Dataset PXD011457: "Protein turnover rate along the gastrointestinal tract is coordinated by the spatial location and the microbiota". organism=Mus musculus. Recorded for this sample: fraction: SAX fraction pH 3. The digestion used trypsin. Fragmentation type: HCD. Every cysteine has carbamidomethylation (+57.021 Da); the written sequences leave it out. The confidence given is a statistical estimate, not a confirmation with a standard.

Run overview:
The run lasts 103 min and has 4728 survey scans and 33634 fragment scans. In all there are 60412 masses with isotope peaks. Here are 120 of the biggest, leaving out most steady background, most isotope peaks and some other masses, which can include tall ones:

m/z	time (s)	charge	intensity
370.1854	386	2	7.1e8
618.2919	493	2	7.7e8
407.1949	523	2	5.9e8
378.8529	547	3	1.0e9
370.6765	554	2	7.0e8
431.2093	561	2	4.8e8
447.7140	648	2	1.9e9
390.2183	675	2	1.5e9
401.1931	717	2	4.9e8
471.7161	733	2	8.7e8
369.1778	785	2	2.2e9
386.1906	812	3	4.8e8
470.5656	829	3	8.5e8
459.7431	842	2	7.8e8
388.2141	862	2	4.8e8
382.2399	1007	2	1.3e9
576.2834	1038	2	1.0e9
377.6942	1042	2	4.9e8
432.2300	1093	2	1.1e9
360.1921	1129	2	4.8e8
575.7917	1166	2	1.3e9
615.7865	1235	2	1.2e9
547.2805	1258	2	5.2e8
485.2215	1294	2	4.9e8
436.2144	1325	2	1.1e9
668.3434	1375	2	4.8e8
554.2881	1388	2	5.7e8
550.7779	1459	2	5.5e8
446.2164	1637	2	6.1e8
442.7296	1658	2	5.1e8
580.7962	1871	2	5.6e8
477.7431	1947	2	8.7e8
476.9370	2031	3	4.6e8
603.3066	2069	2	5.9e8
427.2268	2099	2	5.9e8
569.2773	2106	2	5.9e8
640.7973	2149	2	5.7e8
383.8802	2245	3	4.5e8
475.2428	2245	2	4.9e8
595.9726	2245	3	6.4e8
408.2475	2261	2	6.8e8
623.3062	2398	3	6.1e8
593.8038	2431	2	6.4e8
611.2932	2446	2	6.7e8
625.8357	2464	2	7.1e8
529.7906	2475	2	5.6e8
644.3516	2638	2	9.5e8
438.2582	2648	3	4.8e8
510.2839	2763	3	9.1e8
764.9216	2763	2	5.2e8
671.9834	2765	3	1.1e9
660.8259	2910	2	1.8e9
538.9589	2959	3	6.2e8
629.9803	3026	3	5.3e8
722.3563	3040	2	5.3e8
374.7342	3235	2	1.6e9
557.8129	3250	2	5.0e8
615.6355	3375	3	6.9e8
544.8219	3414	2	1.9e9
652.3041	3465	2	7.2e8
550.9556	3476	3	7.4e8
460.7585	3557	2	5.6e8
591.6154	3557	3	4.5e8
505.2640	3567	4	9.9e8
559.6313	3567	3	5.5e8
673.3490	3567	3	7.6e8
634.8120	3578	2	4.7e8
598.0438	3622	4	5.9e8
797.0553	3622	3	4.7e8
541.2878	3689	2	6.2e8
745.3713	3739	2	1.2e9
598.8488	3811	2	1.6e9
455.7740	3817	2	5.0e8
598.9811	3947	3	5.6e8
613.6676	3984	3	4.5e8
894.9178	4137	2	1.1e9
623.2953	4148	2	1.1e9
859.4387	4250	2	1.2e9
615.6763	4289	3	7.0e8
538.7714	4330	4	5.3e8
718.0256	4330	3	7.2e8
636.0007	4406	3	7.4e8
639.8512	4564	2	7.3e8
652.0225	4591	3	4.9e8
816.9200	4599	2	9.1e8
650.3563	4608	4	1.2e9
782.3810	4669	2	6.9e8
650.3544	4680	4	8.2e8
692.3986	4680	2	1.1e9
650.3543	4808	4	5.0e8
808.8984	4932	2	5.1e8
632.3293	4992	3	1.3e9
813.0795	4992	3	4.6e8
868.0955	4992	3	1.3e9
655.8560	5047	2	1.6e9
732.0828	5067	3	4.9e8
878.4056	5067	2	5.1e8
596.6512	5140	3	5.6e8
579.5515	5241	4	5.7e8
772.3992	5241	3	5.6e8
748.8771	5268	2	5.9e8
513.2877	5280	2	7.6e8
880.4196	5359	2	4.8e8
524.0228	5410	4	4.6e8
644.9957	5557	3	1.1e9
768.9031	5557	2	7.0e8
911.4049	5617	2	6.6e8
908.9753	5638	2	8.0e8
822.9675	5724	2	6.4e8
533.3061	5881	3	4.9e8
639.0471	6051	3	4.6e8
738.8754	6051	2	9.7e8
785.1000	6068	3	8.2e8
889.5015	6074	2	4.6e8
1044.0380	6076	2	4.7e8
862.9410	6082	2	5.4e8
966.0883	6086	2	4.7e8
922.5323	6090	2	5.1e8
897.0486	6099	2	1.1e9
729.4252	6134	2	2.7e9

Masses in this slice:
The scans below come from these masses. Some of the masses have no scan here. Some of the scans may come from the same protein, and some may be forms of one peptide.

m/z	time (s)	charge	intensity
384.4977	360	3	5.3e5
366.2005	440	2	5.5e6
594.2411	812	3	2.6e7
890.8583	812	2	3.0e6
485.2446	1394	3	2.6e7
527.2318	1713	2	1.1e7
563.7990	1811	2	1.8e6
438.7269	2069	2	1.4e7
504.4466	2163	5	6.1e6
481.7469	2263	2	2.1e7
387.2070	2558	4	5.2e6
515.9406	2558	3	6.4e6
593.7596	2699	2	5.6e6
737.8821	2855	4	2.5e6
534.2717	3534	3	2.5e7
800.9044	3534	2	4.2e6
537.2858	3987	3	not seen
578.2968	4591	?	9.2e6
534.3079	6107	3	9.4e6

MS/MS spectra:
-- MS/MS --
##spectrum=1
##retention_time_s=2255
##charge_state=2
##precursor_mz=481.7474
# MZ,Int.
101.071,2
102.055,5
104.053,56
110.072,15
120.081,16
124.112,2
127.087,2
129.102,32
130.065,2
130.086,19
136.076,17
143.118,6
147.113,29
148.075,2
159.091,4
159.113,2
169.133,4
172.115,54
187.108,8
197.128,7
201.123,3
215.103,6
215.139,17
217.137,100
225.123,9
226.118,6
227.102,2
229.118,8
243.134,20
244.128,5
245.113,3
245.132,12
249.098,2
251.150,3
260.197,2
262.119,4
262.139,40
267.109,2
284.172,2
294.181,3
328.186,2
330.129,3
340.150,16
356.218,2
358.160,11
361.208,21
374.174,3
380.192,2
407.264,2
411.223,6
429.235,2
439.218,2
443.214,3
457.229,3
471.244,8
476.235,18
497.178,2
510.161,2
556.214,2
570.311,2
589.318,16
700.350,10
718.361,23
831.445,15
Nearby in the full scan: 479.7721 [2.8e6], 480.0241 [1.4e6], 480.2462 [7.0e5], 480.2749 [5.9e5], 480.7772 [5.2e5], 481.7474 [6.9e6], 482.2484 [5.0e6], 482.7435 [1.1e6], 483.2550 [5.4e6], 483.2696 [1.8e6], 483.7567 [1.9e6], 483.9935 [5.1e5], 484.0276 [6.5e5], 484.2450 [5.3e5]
Explained peaks: {"y1": 147.113, "y2": 262.139, "y3": 361.208, "y4": 476.235, "y5": 589.318, "y6": 718.361, "y7": 831.445, "b2": 245.132, "b3": 374.174, "y1-H2O": 129.102, "y1-NH3": 130.086, "y2-H2O": 244.128, "y2-NH3": 245.113, "y6-H2O": 700.350, "a2": 217.137, "internal-DV-CO": 187.108, "internal-LD-CO": 201.123, "internal-DV": 215.103, "internal-LE-CO": 215.139, "internal-LE-H2O": 225.123, "internal-LD": 229.118, "internal-LE": 243.134, "internal-LDV": 328.186, "internal-DVD": 330.129, "internal-ELD-H2O": 340.150, "internal-LEL": 356.218, "internal-ELD": 358.160, "internal-LDVD": 443.214, "internal-ELDV": 457.229, "internal-LELD": 471.244, "imm(E)": 102.055, "imm(M)": 104.053}
Hits:
* MLELDVDK, 0.99

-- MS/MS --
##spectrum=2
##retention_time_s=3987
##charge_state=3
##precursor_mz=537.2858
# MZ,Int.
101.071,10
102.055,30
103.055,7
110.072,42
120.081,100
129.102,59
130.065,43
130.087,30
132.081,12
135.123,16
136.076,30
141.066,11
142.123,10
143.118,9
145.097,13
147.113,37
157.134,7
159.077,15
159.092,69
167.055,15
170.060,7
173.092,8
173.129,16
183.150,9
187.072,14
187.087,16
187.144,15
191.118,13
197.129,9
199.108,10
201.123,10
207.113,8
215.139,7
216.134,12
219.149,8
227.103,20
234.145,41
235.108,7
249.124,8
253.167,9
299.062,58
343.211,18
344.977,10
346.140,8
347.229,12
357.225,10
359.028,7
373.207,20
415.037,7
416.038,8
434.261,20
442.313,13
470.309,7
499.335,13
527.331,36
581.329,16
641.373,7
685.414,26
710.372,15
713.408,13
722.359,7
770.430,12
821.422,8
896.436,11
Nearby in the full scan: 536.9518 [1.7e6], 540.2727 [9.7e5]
Explained peaks: {"y1": 147.113, "y2": 234.145, "y3": 347.229, "y4": 434.261, "y5": 581.329, "y6": 710.372, "y8": 896.436, "b3": 357.225, "b4": 470.309, "b5": 527.331, "b6": 713.408, "b7": 770.430, "y1-H2O": 129.102, "y1-NH3": 130.087, "y2-H2O": 216.134, "b2-NH3": 253.167, "a4": 442.313, "a5": 499.335, "a6": 685.414, "imm(E)": 102.055, "imm(F)": 120.081, "imm(W)": 159.092}
Hits:
* LRSIGWGEEFSLSK picked at isotope +1, 0.99

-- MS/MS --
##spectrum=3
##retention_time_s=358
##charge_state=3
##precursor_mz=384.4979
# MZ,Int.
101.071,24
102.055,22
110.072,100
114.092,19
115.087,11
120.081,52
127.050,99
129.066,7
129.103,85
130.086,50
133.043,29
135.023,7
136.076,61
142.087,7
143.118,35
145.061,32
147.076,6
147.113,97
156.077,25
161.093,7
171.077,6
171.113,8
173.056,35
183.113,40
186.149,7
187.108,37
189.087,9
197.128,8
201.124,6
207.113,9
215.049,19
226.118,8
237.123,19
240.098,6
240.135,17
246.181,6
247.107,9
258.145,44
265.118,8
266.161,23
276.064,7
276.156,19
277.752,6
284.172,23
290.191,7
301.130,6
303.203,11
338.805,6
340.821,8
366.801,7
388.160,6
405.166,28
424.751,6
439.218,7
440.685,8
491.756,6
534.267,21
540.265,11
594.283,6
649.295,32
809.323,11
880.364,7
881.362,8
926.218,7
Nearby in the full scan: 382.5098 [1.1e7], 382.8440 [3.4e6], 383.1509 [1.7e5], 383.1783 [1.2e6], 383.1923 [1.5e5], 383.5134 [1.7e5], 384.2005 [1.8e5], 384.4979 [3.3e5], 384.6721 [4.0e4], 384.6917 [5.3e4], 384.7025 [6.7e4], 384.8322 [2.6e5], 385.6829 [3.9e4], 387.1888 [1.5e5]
Explained peaks: {"y1": 147.113, "y2": 284.172, "y4": 534.267, "y5": 649.295, "y6": 809.323, "y6++": 405.166, "y7": 880.364, "y7++": 440.685, "b2": 173.056, "y1-H2O": 129.103, "y1-NH3": 130.086, "y2-H2O": 266.161, "a2": 145.061, "internal-SYH": 388.160, "imm(H)": 110.072, "imm(C(cam))": 133.043, "imm(Y)": 136.076, "y7 M+1": 881.362}
Hits:
* GDVACDSYHK, 0.99

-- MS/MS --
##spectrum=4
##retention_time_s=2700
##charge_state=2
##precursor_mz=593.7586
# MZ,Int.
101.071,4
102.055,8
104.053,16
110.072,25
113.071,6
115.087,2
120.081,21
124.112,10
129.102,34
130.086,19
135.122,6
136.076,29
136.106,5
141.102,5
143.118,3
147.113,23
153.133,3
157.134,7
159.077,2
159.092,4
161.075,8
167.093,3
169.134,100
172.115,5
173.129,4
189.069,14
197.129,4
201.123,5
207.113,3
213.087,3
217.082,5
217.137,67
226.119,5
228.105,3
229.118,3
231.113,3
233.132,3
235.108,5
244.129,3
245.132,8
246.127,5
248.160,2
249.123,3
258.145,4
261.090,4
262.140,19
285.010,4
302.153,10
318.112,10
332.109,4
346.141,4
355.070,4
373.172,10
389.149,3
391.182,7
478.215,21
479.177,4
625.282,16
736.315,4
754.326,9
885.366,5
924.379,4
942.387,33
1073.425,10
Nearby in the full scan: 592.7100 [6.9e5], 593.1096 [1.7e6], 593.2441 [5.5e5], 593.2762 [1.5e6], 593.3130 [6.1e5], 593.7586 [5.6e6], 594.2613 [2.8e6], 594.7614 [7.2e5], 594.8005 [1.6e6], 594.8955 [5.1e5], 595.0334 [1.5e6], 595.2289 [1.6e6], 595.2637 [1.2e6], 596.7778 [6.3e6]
Explained peaks: {"y1": 147.113, "y2": 262.140, "y3": 391.182, "y4": 478.215, "y5": 625.282, "y6": 754.326, "y7": 885.366, "y8": 942.387, "y9": 1073.425, "b2": 245.132, "b3": 302.153, "y1-H2O": 129.102, "y1-NH3": 130.086, "y2-H2O": 244.129, "y3-H2O": 373.172, "y6-H2O": 736.315, "y8-H2O": 924.379, "a2": 217.137, "internal-MG-CO": 161.075, "internal-MG": 189.069, "internal-FS-CO": 207.113, "internal-SE": 217.082, "internal-FS": 235.108, "internal-ME": 261.090, "internal-GME": 318.112, "internal-SED": 332.109, "internal-FSED": 479.177, "imm(E)": 102.055, "imm(M)": 104.053, "imm(F)": 120.081}
Hits:
* IMGMEFSEDK, 0.99

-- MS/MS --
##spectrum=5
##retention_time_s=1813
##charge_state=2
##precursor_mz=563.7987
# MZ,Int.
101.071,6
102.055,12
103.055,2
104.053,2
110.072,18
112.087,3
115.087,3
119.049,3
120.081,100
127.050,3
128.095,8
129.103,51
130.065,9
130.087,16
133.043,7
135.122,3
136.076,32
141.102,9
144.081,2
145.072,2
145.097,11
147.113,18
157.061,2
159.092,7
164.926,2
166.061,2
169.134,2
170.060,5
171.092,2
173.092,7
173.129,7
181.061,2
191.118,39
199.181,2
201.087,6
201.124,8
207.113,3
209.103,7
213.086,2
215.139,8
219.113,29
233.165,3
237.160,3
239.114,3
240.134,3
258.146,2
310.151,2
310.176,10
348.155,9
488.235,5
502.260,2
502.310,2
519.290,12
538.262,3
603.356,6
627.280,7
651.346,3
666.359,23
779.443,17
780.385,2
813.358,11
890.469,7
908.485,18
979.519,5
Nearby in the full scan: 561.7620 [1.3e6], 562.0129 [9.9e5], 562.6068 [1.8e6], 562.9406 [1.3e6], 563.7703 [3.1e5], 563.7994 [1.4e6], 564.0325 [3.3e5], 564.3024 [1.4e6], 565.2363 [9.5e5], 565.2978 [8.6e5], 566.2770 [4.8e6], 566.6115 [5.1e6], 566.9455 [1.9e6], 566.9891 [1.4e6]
Explained peaks: {"y1": 147.113, "y4": 519.290, "y5": 666.359, "y6": 779.443, "y7": 908.485, "y8": 979.519, "b2": 219.113, "b3": 348.155, "y1-H2O": 129.103, "y1-NH3": 130.087, "y2-H2O": 258.146, "y4-NH3": 502.260, "y7-H2O": 890.469, "a2": 191.118, "internal-AE-CO": 173.092, "internal-AE": 201.087, "imm(E)": 102.055, "imm(R-NH3)": 112.087, "imm(F)": 120.081}
Hits:
* FAELFSREK, 0.99

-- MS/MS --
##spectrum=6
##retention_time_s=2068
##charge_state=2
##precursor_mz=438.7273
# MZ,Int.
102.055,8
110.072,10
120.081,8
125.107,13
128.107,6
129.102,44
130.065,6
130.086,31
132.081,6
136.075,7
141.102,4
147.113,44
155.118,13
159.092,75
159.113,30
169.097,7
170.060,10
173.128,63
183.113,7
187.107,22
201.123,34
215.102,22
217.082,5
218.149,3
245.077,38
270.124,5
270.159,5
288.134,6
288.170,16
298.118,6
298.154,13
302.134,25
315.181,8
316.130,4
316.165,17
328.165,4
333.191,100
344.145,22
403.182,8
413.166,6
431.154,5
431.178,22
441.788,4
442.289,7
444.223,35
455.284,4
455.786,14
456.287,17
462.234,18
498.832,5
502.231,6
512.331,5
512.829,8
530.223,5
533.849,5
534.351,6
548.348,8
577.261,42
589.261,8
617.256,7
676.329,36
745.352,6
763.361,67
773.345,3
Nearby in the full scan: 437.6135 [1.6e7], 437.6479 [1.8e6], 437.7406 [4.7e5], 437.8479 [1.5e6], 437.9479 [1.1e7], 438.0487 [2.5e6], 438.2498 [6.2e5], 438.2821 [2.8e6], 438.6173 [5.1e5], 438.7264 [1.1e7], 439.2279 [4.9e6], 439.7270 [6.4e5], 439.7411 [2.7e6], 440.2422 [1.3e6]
Explained peaks: {"y1": 147.113, "y2": 333.191, "y3": 462.234, "y4": 577.261, "y5": 676.329, "y6": 763.361, "b2": 201.123, "y1-H2O": 129.102, "y1-NH3": 130.086, "y2-H2O": 315.181, "y2-NH3": 316.165, "y3-H2O": 444.223, "y6-H2O": 745.352, "b2-H2O": 183.113, "a2": 173.128, "internal-SV-CO": 159.113, "internal-SV-H2O": 169.097, "internal-SV": 187.107, "internal-VD": 215.102, "internal-DE-CO": 217.082, "internal-DE": 245.077, "internal-EW-CO": 288.134, "internal-EW-H2O": 298.118, "internal-SVD": 302.134, "internal-EW": 316.130, "internal-VDE": 344.145, "internal-DEW": 431.154, "internal-SVDE": 431.178, "internal-VDEW": 530.223, "imm(E)": 102.055, "imm(W)": 159.092}
Hits:
* LSVDEWK, 0.99

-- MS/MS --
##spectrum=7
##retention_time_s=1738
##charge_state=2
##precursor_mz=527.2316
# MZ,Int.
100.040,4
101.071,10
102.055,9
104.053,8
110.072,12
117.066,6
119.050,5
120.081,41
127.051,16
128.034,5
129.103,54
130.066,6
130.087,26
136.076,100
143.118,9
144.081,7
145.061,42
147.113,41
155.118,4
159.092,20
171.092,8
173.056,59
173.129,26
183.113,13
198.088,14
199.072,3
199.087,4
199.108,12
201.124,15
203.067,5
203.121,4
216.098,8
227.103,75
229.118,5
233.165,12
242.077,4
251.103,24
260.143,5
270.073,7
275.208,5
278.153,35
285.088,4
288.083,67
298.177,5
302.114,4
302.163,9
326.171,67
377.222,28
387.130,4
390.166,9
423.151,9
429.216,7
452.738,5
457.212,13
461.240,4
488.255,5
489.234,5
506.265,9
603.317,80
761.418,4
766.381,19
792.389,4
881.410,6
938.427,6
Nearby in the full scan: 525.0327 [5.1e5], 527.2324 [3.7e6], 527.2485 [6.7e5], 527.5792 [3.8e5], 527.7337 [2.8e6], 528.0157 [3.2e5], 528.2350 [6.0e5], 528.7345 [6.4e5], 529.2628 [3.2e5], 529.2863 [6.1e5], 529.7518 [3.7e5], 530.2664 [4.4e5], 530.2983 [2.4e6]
Explained peaks: {"y1": 147.113, "y2": 278.153, "y3": 377.222, "y4": 506.265, "y5": 603.317, "y5++": 302.163, "y6": 766.381, "y7": 881.410, "y8": 938.427, "b2": 173.056, "b3": 288.083, "y1-H2O": 129.103, "y1-NH3": 130.087, "y2-H2O": 260.143, "y4-H2O": 488.255, "y4-NH3": 489.234, "b3-H2O": 270.073, "a2": 145.061, "internal-PE-CO": 199.108, "internal-EV-CO": 201.124, "internal-PE": 227.103, "internal-EV": 229.118, "internal-PEV": 326.171, "internal-YPE": 390.166, "internal-PEVM": 457.212, "imm(E)": 102.055, "imm(M)": 104.053, "imm(Y)": 136.076}
Hits:
* N(+0.98)GDYPEVMK, 0.99

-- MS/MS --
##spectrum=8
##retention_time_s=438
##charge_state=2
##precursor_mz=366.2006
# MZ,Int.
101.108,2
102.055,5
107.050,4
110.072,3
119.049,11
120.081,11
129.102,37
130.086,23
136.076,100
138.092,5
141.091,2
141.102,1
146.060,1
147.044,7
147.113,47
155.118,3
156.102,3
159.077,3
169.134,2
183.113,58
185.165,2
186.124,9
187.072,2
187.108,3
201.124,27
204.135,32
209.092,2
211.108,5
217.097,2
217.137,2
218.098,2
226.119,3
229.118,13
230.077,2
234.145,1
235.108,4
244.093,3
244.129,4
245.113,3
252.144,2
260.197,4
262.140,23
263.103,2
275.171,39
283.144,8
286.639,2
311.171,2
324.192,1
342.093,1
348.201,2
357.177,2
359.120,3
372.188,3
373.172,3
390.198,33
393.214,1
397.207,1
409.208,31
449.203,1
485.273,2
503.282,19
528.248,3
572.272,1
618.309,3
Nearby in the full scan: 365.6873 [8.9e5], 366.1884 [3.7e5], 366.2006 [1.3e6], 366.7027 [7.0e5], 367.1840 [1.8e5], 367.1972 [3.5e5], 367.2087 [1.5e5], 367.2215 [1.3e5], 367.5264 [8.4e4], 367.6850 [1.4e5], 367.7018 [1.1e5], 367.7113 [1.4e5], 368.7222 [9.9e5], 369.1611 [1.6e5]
Explained peaks: {"y1": 147.113, "y2": 204.135, "y3": 275.171, "y4": 390.198, "y5": 503.282, "y5++": 252.144, "b2": 229.118, "y1-H2O": 129.102, "y1-NH3": 130.086, "y2-H2O": 186.124, "y2-NH3": 187.108, "y4-H2O": 372.188, "y4-NH3": 373.172, "y5-H2O": 485.273, "b2-H2O": 211.108, "b3-H2O": 324.192, "a1": 102.055, "a2": 201.124, "internal-DA-CO": 159.077, "internal-DA": 187.072, "internal-DAG": 244.093, "internal-LDAG": 357.177, "imm(K)": 101.108}
Hits:
* EVLDAGK, 0.98

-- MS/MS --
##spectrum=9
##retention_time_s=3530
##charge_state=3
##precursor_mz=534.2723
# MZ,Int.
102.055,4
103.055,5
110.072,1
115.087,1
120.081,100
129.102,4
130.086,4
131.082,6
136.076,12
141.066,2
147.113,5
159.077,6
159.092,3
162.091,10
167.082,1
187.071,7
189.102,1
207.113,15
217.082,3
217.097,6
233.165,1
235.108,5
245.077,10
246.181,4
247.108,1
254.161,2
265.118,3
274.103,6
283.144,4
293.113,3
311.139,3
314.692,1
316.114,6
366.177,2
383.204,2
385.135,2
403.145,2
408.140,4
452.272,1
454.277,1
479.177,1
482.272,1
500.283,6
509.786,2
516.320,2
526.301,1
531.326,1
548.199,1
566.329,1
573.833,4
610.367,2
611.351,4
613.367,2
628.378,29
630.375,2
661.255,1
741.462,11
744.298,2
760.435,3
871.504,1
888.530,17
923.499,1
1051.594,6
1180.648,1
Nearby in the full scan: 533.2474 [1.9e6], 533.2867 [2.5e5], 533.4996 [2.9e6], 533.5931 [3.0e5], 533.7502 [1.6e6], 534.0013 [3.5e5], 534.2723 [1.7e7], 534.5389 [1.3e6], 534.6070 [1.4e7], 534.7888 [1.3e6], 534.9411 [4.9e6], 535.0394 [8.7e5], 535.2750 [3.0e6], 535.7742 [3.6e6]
Explained peaks: {"y1": 147.113, "y2": 246.181, "y4": 531.326, "y5": 628.378, "y5++": 314.692, "y6": 741.462, "y7": 888.530, "y8": 1051.594, "y8++": 526.301, "b2": 235.108, "y1-H2O": 129.102, "y1-NH3": 130.086, "y5-H2O": 610.367, "y5-NH3": 611.351, "y7-NH3": 871.504, "b2-H2O": 217.097, "a2": 207.113, "internal-SA-CO": 131.082, "internal-SA-H2O": 141.066, "internal-SA": 159.077, "internal-AD": 187.071, "internal-DE-CO": 217.082, "internal-DE": 245.077, "internal-PR": 254.161, "internal-EY-CO": 265.118, "internal-SAD": 274.103, "internal-YF-CO": 283.144, "internal-EY": 293.113, "internal-YF": 311.139, "internal-ADE": 316.114, "internal-PRE": 383.204, "internal-SADE": 403.145, "internal-DEY": 408.140, "internal-ADEY": 479.177, "internal-PREV": 482.272, "imm(E)": 102.055, "imm(F)": 120.081, "imm(Y)": 136.076}
Hits:
* FSADEYFIPREVK, 0.99

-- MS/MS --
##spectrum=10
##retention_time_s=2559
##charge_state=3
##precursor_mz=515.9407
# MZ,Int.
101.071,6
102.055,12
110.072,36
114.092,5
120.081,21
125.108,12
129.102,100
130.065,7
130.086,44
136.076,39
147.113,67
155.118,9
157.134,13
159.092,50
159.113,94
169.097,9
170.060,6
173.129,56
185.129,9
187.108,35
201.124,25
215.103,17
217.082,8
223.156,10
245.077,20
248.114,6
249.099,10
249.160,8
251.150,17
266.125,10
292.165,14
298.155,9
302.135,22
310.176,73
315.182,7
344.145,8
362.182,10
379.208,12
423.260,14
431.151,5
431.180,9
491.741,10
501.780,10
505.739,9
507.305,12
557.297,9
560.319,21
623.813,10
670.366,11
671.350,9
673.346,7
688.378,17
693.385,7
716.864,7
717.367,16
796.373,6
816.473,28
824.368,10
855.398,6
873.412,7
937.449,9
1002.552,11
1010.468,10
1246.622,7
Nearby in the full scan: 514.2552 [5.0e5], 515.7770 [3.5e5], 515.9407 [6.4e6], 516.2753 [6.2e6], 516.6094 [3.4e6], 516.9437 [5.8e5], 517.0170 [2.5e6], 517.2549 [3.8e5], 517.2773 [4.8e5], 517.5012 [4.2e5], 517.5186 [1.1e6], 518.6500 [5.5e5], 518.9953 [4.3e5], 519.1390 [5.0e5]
Compared with scan 6, the neutral mass is about 669.36 Da heavier. The peaks in common include that scan's b2 and y1. Moved by the same mass: that scan's y2 to 1002.552 (y7 here), y4 to 1246.622 (y9 here).
Explained peaks: {"y1": 147.113, "y2": 310.176, "y3": 423.260, "y4": 560.319, "y5": 688.378, "y6": 816.473, "y7": 1002.552, "y7++": 501.780, "y9": 1246.622, "y9++": 623.813, "y10++": 673.346, "y11++": 716.864, "b2": 201.124, "y1-H2O": 129.102, "y1-NH3": 130.086, "y2-H2O": 292.165, "y5-NH3": 671.350, "y8-H2O++": 557.297, "a2": 173.129, "internal-SV-CO": 159.113, "internal-SV-H2O": 169.097, "internal-SV": 187.108, "internal-VD": 215.103, "internal-DE-CO": 217.082, "internal-HI-CO": 223.156, "internal-DE": 245.077, "internal-HI": 251.150, "internal-QH": 266.125, "internal-SVD": 302.135, "internal-WK": 315.182, "internal-VDE": 344.145, "internal-QHI": 379.208, "internal-SVDE": 431.180, "internal-KQHI": 507.305, "imm(Q)": 101.071, "imm(E)": 102.055, "imm(H)": 110.072, "imm(Y)": 136.076, "imm(W)": 159.092}
Hits:
* LSVDEWKQHIYK, 0.99

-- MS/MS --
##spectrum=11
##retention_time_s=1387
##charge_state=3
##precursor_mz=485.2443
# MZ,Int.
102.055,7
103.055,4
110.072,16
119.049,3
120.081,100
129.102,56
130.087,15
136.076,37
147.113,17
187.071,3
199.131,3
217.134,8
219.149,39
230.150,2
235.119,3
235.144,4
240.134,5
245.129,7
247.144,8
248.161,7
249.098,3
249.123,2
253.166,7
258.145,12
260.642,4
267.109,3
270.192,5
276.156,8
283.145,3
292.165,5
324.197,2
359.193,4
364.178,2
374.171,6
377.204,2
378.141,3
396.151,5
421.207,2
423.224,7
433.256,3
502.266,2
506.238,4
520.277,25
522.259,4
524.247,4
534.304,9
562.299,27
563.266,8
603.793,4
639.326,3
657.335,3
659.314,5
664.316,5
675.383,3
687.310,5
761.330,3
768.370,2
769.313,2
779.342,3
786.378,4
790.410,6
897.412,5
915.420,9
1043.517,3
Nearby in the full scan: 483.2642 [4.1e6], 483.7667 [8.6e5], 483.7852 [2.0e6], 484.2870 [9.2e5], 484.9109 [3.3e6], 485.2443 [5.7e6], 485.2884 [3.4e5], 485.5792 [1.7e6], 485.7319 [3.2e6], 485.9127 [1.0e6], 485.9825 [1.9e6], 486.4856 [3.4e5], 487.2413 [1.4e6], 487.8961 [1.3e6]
Explained peaks: {"y1": 147.113, "y2": 248.161, "y3": 377.204, "y5": 563.266, "y6": 664.316, "y7": 779.342, "b2": 270.192, "b3": 433.256, "b3++": 217.134, "b4": 562.299, "b5": 675.383, "b6": 790.410, "y1-H2O": 129.102, "y1-NH3": 130.087, "y2-H2O": 230.150, "y3-H2O": 359.193, "y7-H2O": 761.330, "b2-NH3": 253.166, "a4": 534.304, "imm(E)": 102.055, "imm(Y)": 136.076}
Hits:
* LRYEIDTGEETK, 0.99

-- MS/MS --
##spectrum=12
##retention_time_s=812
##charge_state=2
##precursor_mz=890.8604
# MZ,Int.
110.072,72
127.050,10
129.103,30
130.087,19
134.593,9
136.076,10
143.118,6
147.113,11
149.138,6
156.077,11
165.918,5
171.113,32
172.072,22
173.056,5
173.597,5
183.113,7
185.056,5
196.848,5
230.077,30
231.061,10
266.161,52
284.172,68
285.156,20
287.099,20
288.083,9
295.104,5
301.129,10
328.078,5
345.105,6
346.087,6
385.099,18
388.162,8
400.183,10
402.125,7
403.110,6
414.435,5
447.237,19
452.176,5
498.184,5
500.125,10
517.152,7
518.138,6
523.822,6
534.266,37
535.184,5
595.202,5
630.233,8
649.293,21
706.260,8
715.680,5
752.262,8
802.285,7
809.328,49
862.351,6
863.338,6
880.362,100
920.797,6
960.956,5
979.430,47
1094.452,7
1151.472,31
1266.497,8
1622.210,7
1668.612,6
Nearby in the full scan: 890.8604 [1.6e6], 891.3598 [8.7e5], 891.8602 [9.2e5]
Compared with scan 3, this peptide measures about 629.23 Da heavier. Recurring here: scan 3's y1, y2, y4, y5, y6 and y7. Shifted by that mass: that scan's b2 to 802.285 (b8 here).
Explained peaks: {"y1": 147.113, "y2": 284.172, "y3": 447.237, "y4": 534.266, "y5": 649.293, "y6": 809.328, "y7": 880.362, "y8": 979.430, "y9": 1094.452, "y10": 1151.472, "y11": 1266.497, "b2": 171.113, "b3": 285.156, "b4": 400.183, "b6": 630.233, "b8": 802.285, "y1-H2O": 129.103, "y1-NH3": 130.087, "y2-H2O": 266.161, "y7-H2O": 862.351, "y7-NH3": 863.338, "b5-NH3": 498.184, "a2": 143.118, "internal-GN": 172.072, "internal-N(+0.98)G": 173.056, "internal-ND": 230.077, "internal-DD": 231.061, "internal-GND": 287.099, "internal-DN(+0.98)G": 288.083, "internal-YH": 301.129, "internal-NDD": 345.105, "internal-DDN(+0.98)": 346.087, "internal-SYH": 388.162, "internal-GNDD": 402.125, "internal-DDN(+0.98)G": 403.110, "imm(H)": 110.072, "imm(Y)": 136.076}
Hits:
* IGNDDN(+0.98)GDVACDSYHK, 0.99

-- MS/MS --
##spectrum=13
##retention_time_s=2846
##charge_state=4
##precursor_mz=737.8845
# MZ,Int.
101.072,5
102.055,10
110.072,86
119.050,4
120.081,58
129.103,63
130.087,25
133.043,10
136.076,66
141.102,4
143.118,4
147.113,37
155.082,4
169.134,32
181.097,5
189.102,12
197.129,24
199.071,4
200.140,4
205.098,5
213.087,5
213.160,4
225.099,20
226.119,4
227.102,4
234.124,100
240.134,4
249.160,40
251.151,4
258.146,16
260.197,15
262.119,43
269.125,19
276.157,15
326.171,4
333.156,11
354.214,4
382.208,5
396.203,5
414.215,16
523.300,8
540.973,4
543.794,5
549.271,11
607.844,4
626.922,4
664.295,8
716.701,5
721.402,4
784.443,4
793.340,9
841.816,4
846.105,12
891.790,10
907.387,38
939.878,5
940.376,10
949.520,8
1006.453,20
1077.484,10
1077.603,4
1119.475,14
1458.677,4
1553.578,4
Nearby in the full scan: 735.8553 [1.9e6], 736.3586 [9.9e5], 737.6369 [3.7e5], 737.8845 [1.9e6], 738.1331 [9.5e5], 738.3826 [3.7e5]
Explained peaks: {"y1": 147.113, "y2": 260.197, "y4": 549.271, "y5": 664.295, "y6": 793.340, "y7": 907.387, "y8": 1006.453, "y9": 1077.484, "y13": 1458.677, "b3": 414.215, "y1-H2O": 129.103, "y1-NH3": 130.087, "b3-H2O": 396.203, "a2": 249.160, "internal-PGN": 269.125, "internal-PGNL": 382.208, "imm(E)": 102.055, "imm(H)": 110.072, "imm(C(cam))": 133.043, "imm(Y)": 136.076}
Hits:
* YIHSAGIVHRDLKPGNLAVNEDCELK, 0.90

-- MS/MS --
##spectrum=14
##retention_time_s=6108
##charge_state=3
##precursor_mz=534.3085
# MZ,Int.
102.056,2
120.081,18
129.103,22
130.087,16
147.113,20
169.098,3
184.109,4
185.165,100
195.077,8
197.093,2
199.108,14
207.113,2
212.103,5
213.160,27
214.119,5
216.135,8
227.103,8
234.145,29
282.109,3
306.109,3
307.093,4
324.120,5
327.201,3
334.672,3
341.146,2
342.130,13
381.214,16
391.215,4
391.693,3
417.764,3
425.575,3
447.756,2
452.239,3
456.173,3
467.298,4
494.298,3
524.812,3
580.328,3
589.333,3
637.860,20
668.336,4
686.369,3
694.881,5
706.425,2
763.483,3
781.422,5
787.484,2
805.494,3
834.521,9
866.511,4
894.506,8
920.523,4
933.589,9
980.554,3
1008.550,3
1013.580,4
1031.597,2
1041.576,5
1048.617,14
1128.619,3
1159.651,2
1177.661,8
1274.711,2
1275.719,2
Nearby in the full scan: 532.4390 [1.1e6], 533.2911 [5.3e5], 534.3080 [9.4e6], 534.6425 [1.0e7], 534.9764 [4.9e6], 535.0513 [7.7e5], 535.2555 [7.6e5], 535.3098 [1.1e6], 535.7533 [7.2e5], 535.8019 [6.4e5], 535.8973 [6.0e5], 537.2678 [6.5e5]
Explained peaks: {"y1": 147.113, "y2": 234.145, "y3": 381.214, "y4": 494.298, "y6": 763.483, "y7": 834.521, "y7++": 417.764, "y8": 933.589, "y8++": 467.298, "y9": 1048.617, "y9++": 524.812, "y10": 1177.661, "y10++": 589.333, "y11": 1274.711, "y11++": 637.860, "y11+++": 425.575, "y12++": 694.881, "b2": 213.160, "b3": 327.201, "y1-H2O": 129.103, "y1-NH3": 130.087, "y2-H2O": 216.135, "y9-NH3": 1031.597, "y10-H2O": 1159.651, "y10-H2O++": 580.328, "y12-NH3++": 686.369, "a2": 185.165, "internal-NP-CO": 184.109, "internal-PE-CO": 199.108, "internal-NP": 212.103, "internal-VN": 214.119, "internal-PE": 227.103, "internal-PED-H2O": 324.120, "internal-NPE": 341.146, "internal-PED": 342.130, "internal-NPED": 456.173, "internal-PEDVAR": 668.336, "imm(E)": 102.056, "imm(F)": 120.081, "y11 M+1": 1275.719}
Hits:
* LVNPEDVARLIFSK, 0.99

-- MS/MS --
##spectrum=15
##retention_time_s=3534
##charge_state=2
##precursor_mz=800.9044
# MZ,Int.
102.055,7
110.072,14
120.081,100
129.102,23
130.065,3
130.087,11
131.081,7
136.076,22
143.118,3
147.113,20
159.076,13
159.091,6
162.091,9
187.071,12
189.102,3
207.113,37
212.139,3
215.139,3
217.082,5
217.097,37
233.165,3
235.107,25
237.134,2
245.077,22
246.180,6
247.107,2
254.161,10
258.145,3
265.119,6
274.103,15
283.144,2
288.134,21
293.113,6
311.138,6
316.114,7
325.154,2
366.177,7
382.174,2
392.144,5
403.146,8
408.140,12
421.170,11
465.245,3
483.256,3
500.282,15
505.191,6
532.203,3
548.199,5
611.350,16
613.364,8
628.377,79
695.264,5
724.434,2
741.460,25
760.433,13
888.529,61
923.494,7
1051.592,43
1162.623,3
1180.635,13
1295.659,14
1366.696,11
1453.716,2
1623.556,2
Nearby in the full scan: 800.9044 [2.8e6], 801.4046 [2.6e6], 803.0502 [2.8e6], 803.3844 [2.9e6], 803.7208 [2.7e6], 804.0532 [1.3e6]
Same neutral mass as scan 9, in a different charge state and at about the same time. The peaks in common include scan 9's b2, y1, y2, y5, y6, y7 and y8.
Explained peaks: {"y1": 147.113, "y2": 246.180, "y5": 628.377, "y6": 741.460, "y7": 888.529, "y8": 1051.592, "y9": 1180.635, "y10": 1295.659, "y11": 1366.696, "b2": 235.107, "b4": 421.170, "y1-H2O": 129.102, "y1-NH3": 130.087, "y5-NH3": 611.350, "y6-NH3": 724.434, "y9-H2O": 1162.623, "b2-H2O": 217.097, "b3-H2O": 288.134, "b5-H2O": 532.203, "b6-H2O": 695.264, "a2": 207.113, "internal-SA-CO": 131.081, "internal-SA": 159.076, "internal-AD": 187.071, "internal-DE-CO": 217.082, "internal-DE": 245.077, "internal-PR": 254.161, "internal-EY-CO": 265.119, "internal-SAD": 274.103, "internal-YF-CO": 283.144, "internal-EY": 293.113, "internal-YF": 311.138, "internal-ADE": 316.114, "internal-SADE": 403.146, "internal-DEY": 408.140, "imm(E)": 102.055, "imm(F)": 120.081, "imm(Y)": 136.076}
Hits:
* FSADEYFIPREVK, 0.99

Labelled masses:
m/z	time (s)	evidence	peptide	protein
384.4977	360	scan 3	GDVACDSYHK	Lct
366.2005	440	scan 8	EVLDAGK	Pnp
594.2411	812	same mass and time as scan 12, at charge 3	IGNDDN(+0.98)GDVACDSYHK	Lct
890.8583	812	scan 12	IGNDDN(+0.98)GDVACDSYHK	Lct
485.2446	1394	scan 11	LRYEIDTGEETK	Hspa14
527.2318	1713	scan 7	N(+0.98)GDYPEVMK	Lct
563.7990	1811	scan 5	FAELFSREK	Sipa1l3
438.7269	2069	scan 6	LSVDEWK	Mapk13
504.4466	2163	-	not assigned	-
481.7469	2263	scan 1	MLELDVDK	Mapk13
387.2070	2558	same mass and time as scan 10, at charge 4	LSVDEWKQHIYK	Mapk13
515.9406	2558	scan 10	LSVDEWKQHIYK	Mapk13
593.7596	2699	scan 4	IMGMEFSEDK	Mapk13
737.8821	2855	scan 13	YIHSAGIVHRDLKPGNLAVNEDCELK	Mapk13
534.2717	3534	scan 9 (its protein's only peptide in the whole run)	FSADEYFIPREVK	Zbtb8os (rests on one peptide)
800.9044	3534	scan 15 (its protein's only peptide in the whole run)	FSADEYFIPREVK	Zbtb8os (rests on one peptide)
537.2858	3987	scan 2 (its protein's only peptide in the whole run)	LRSIGWGEEFSLSK picked at isotope +1	Zbtb8os (rests on one peptide)
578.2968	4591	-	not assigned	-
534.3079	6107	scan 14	LVNPEDVARLIFSK	Hspa14

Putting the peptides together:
- Scans 1, 4, 6, 10 and 13: 5 peptides of Mitogen-activated protein kinase 13 (Mapk13, Q9Z1B7). These scans cover residues 117-126, 140-165, 288-295 and 333-344 of its 366 residues.
- Scans 2, 9 and 15: 2 peptides of Protein archease (Zbtb8os, Q505B7). These scans cover residues 100-112 and 123-136 of its 168 residues.
- Scans 3, 7 and 12: 3 peptides of Lactase/phlorizin hydrolase (Lct, F8VPT3). These scans cover residues 1420-1435 and 1639-1647 of its 1931 residues.
- Scans 11 and 14: 2 peptides of Heat shock 70 kDa protein 14 (Hspa14, Q99M31). These scans cover residues 98-123 of its 509 residues.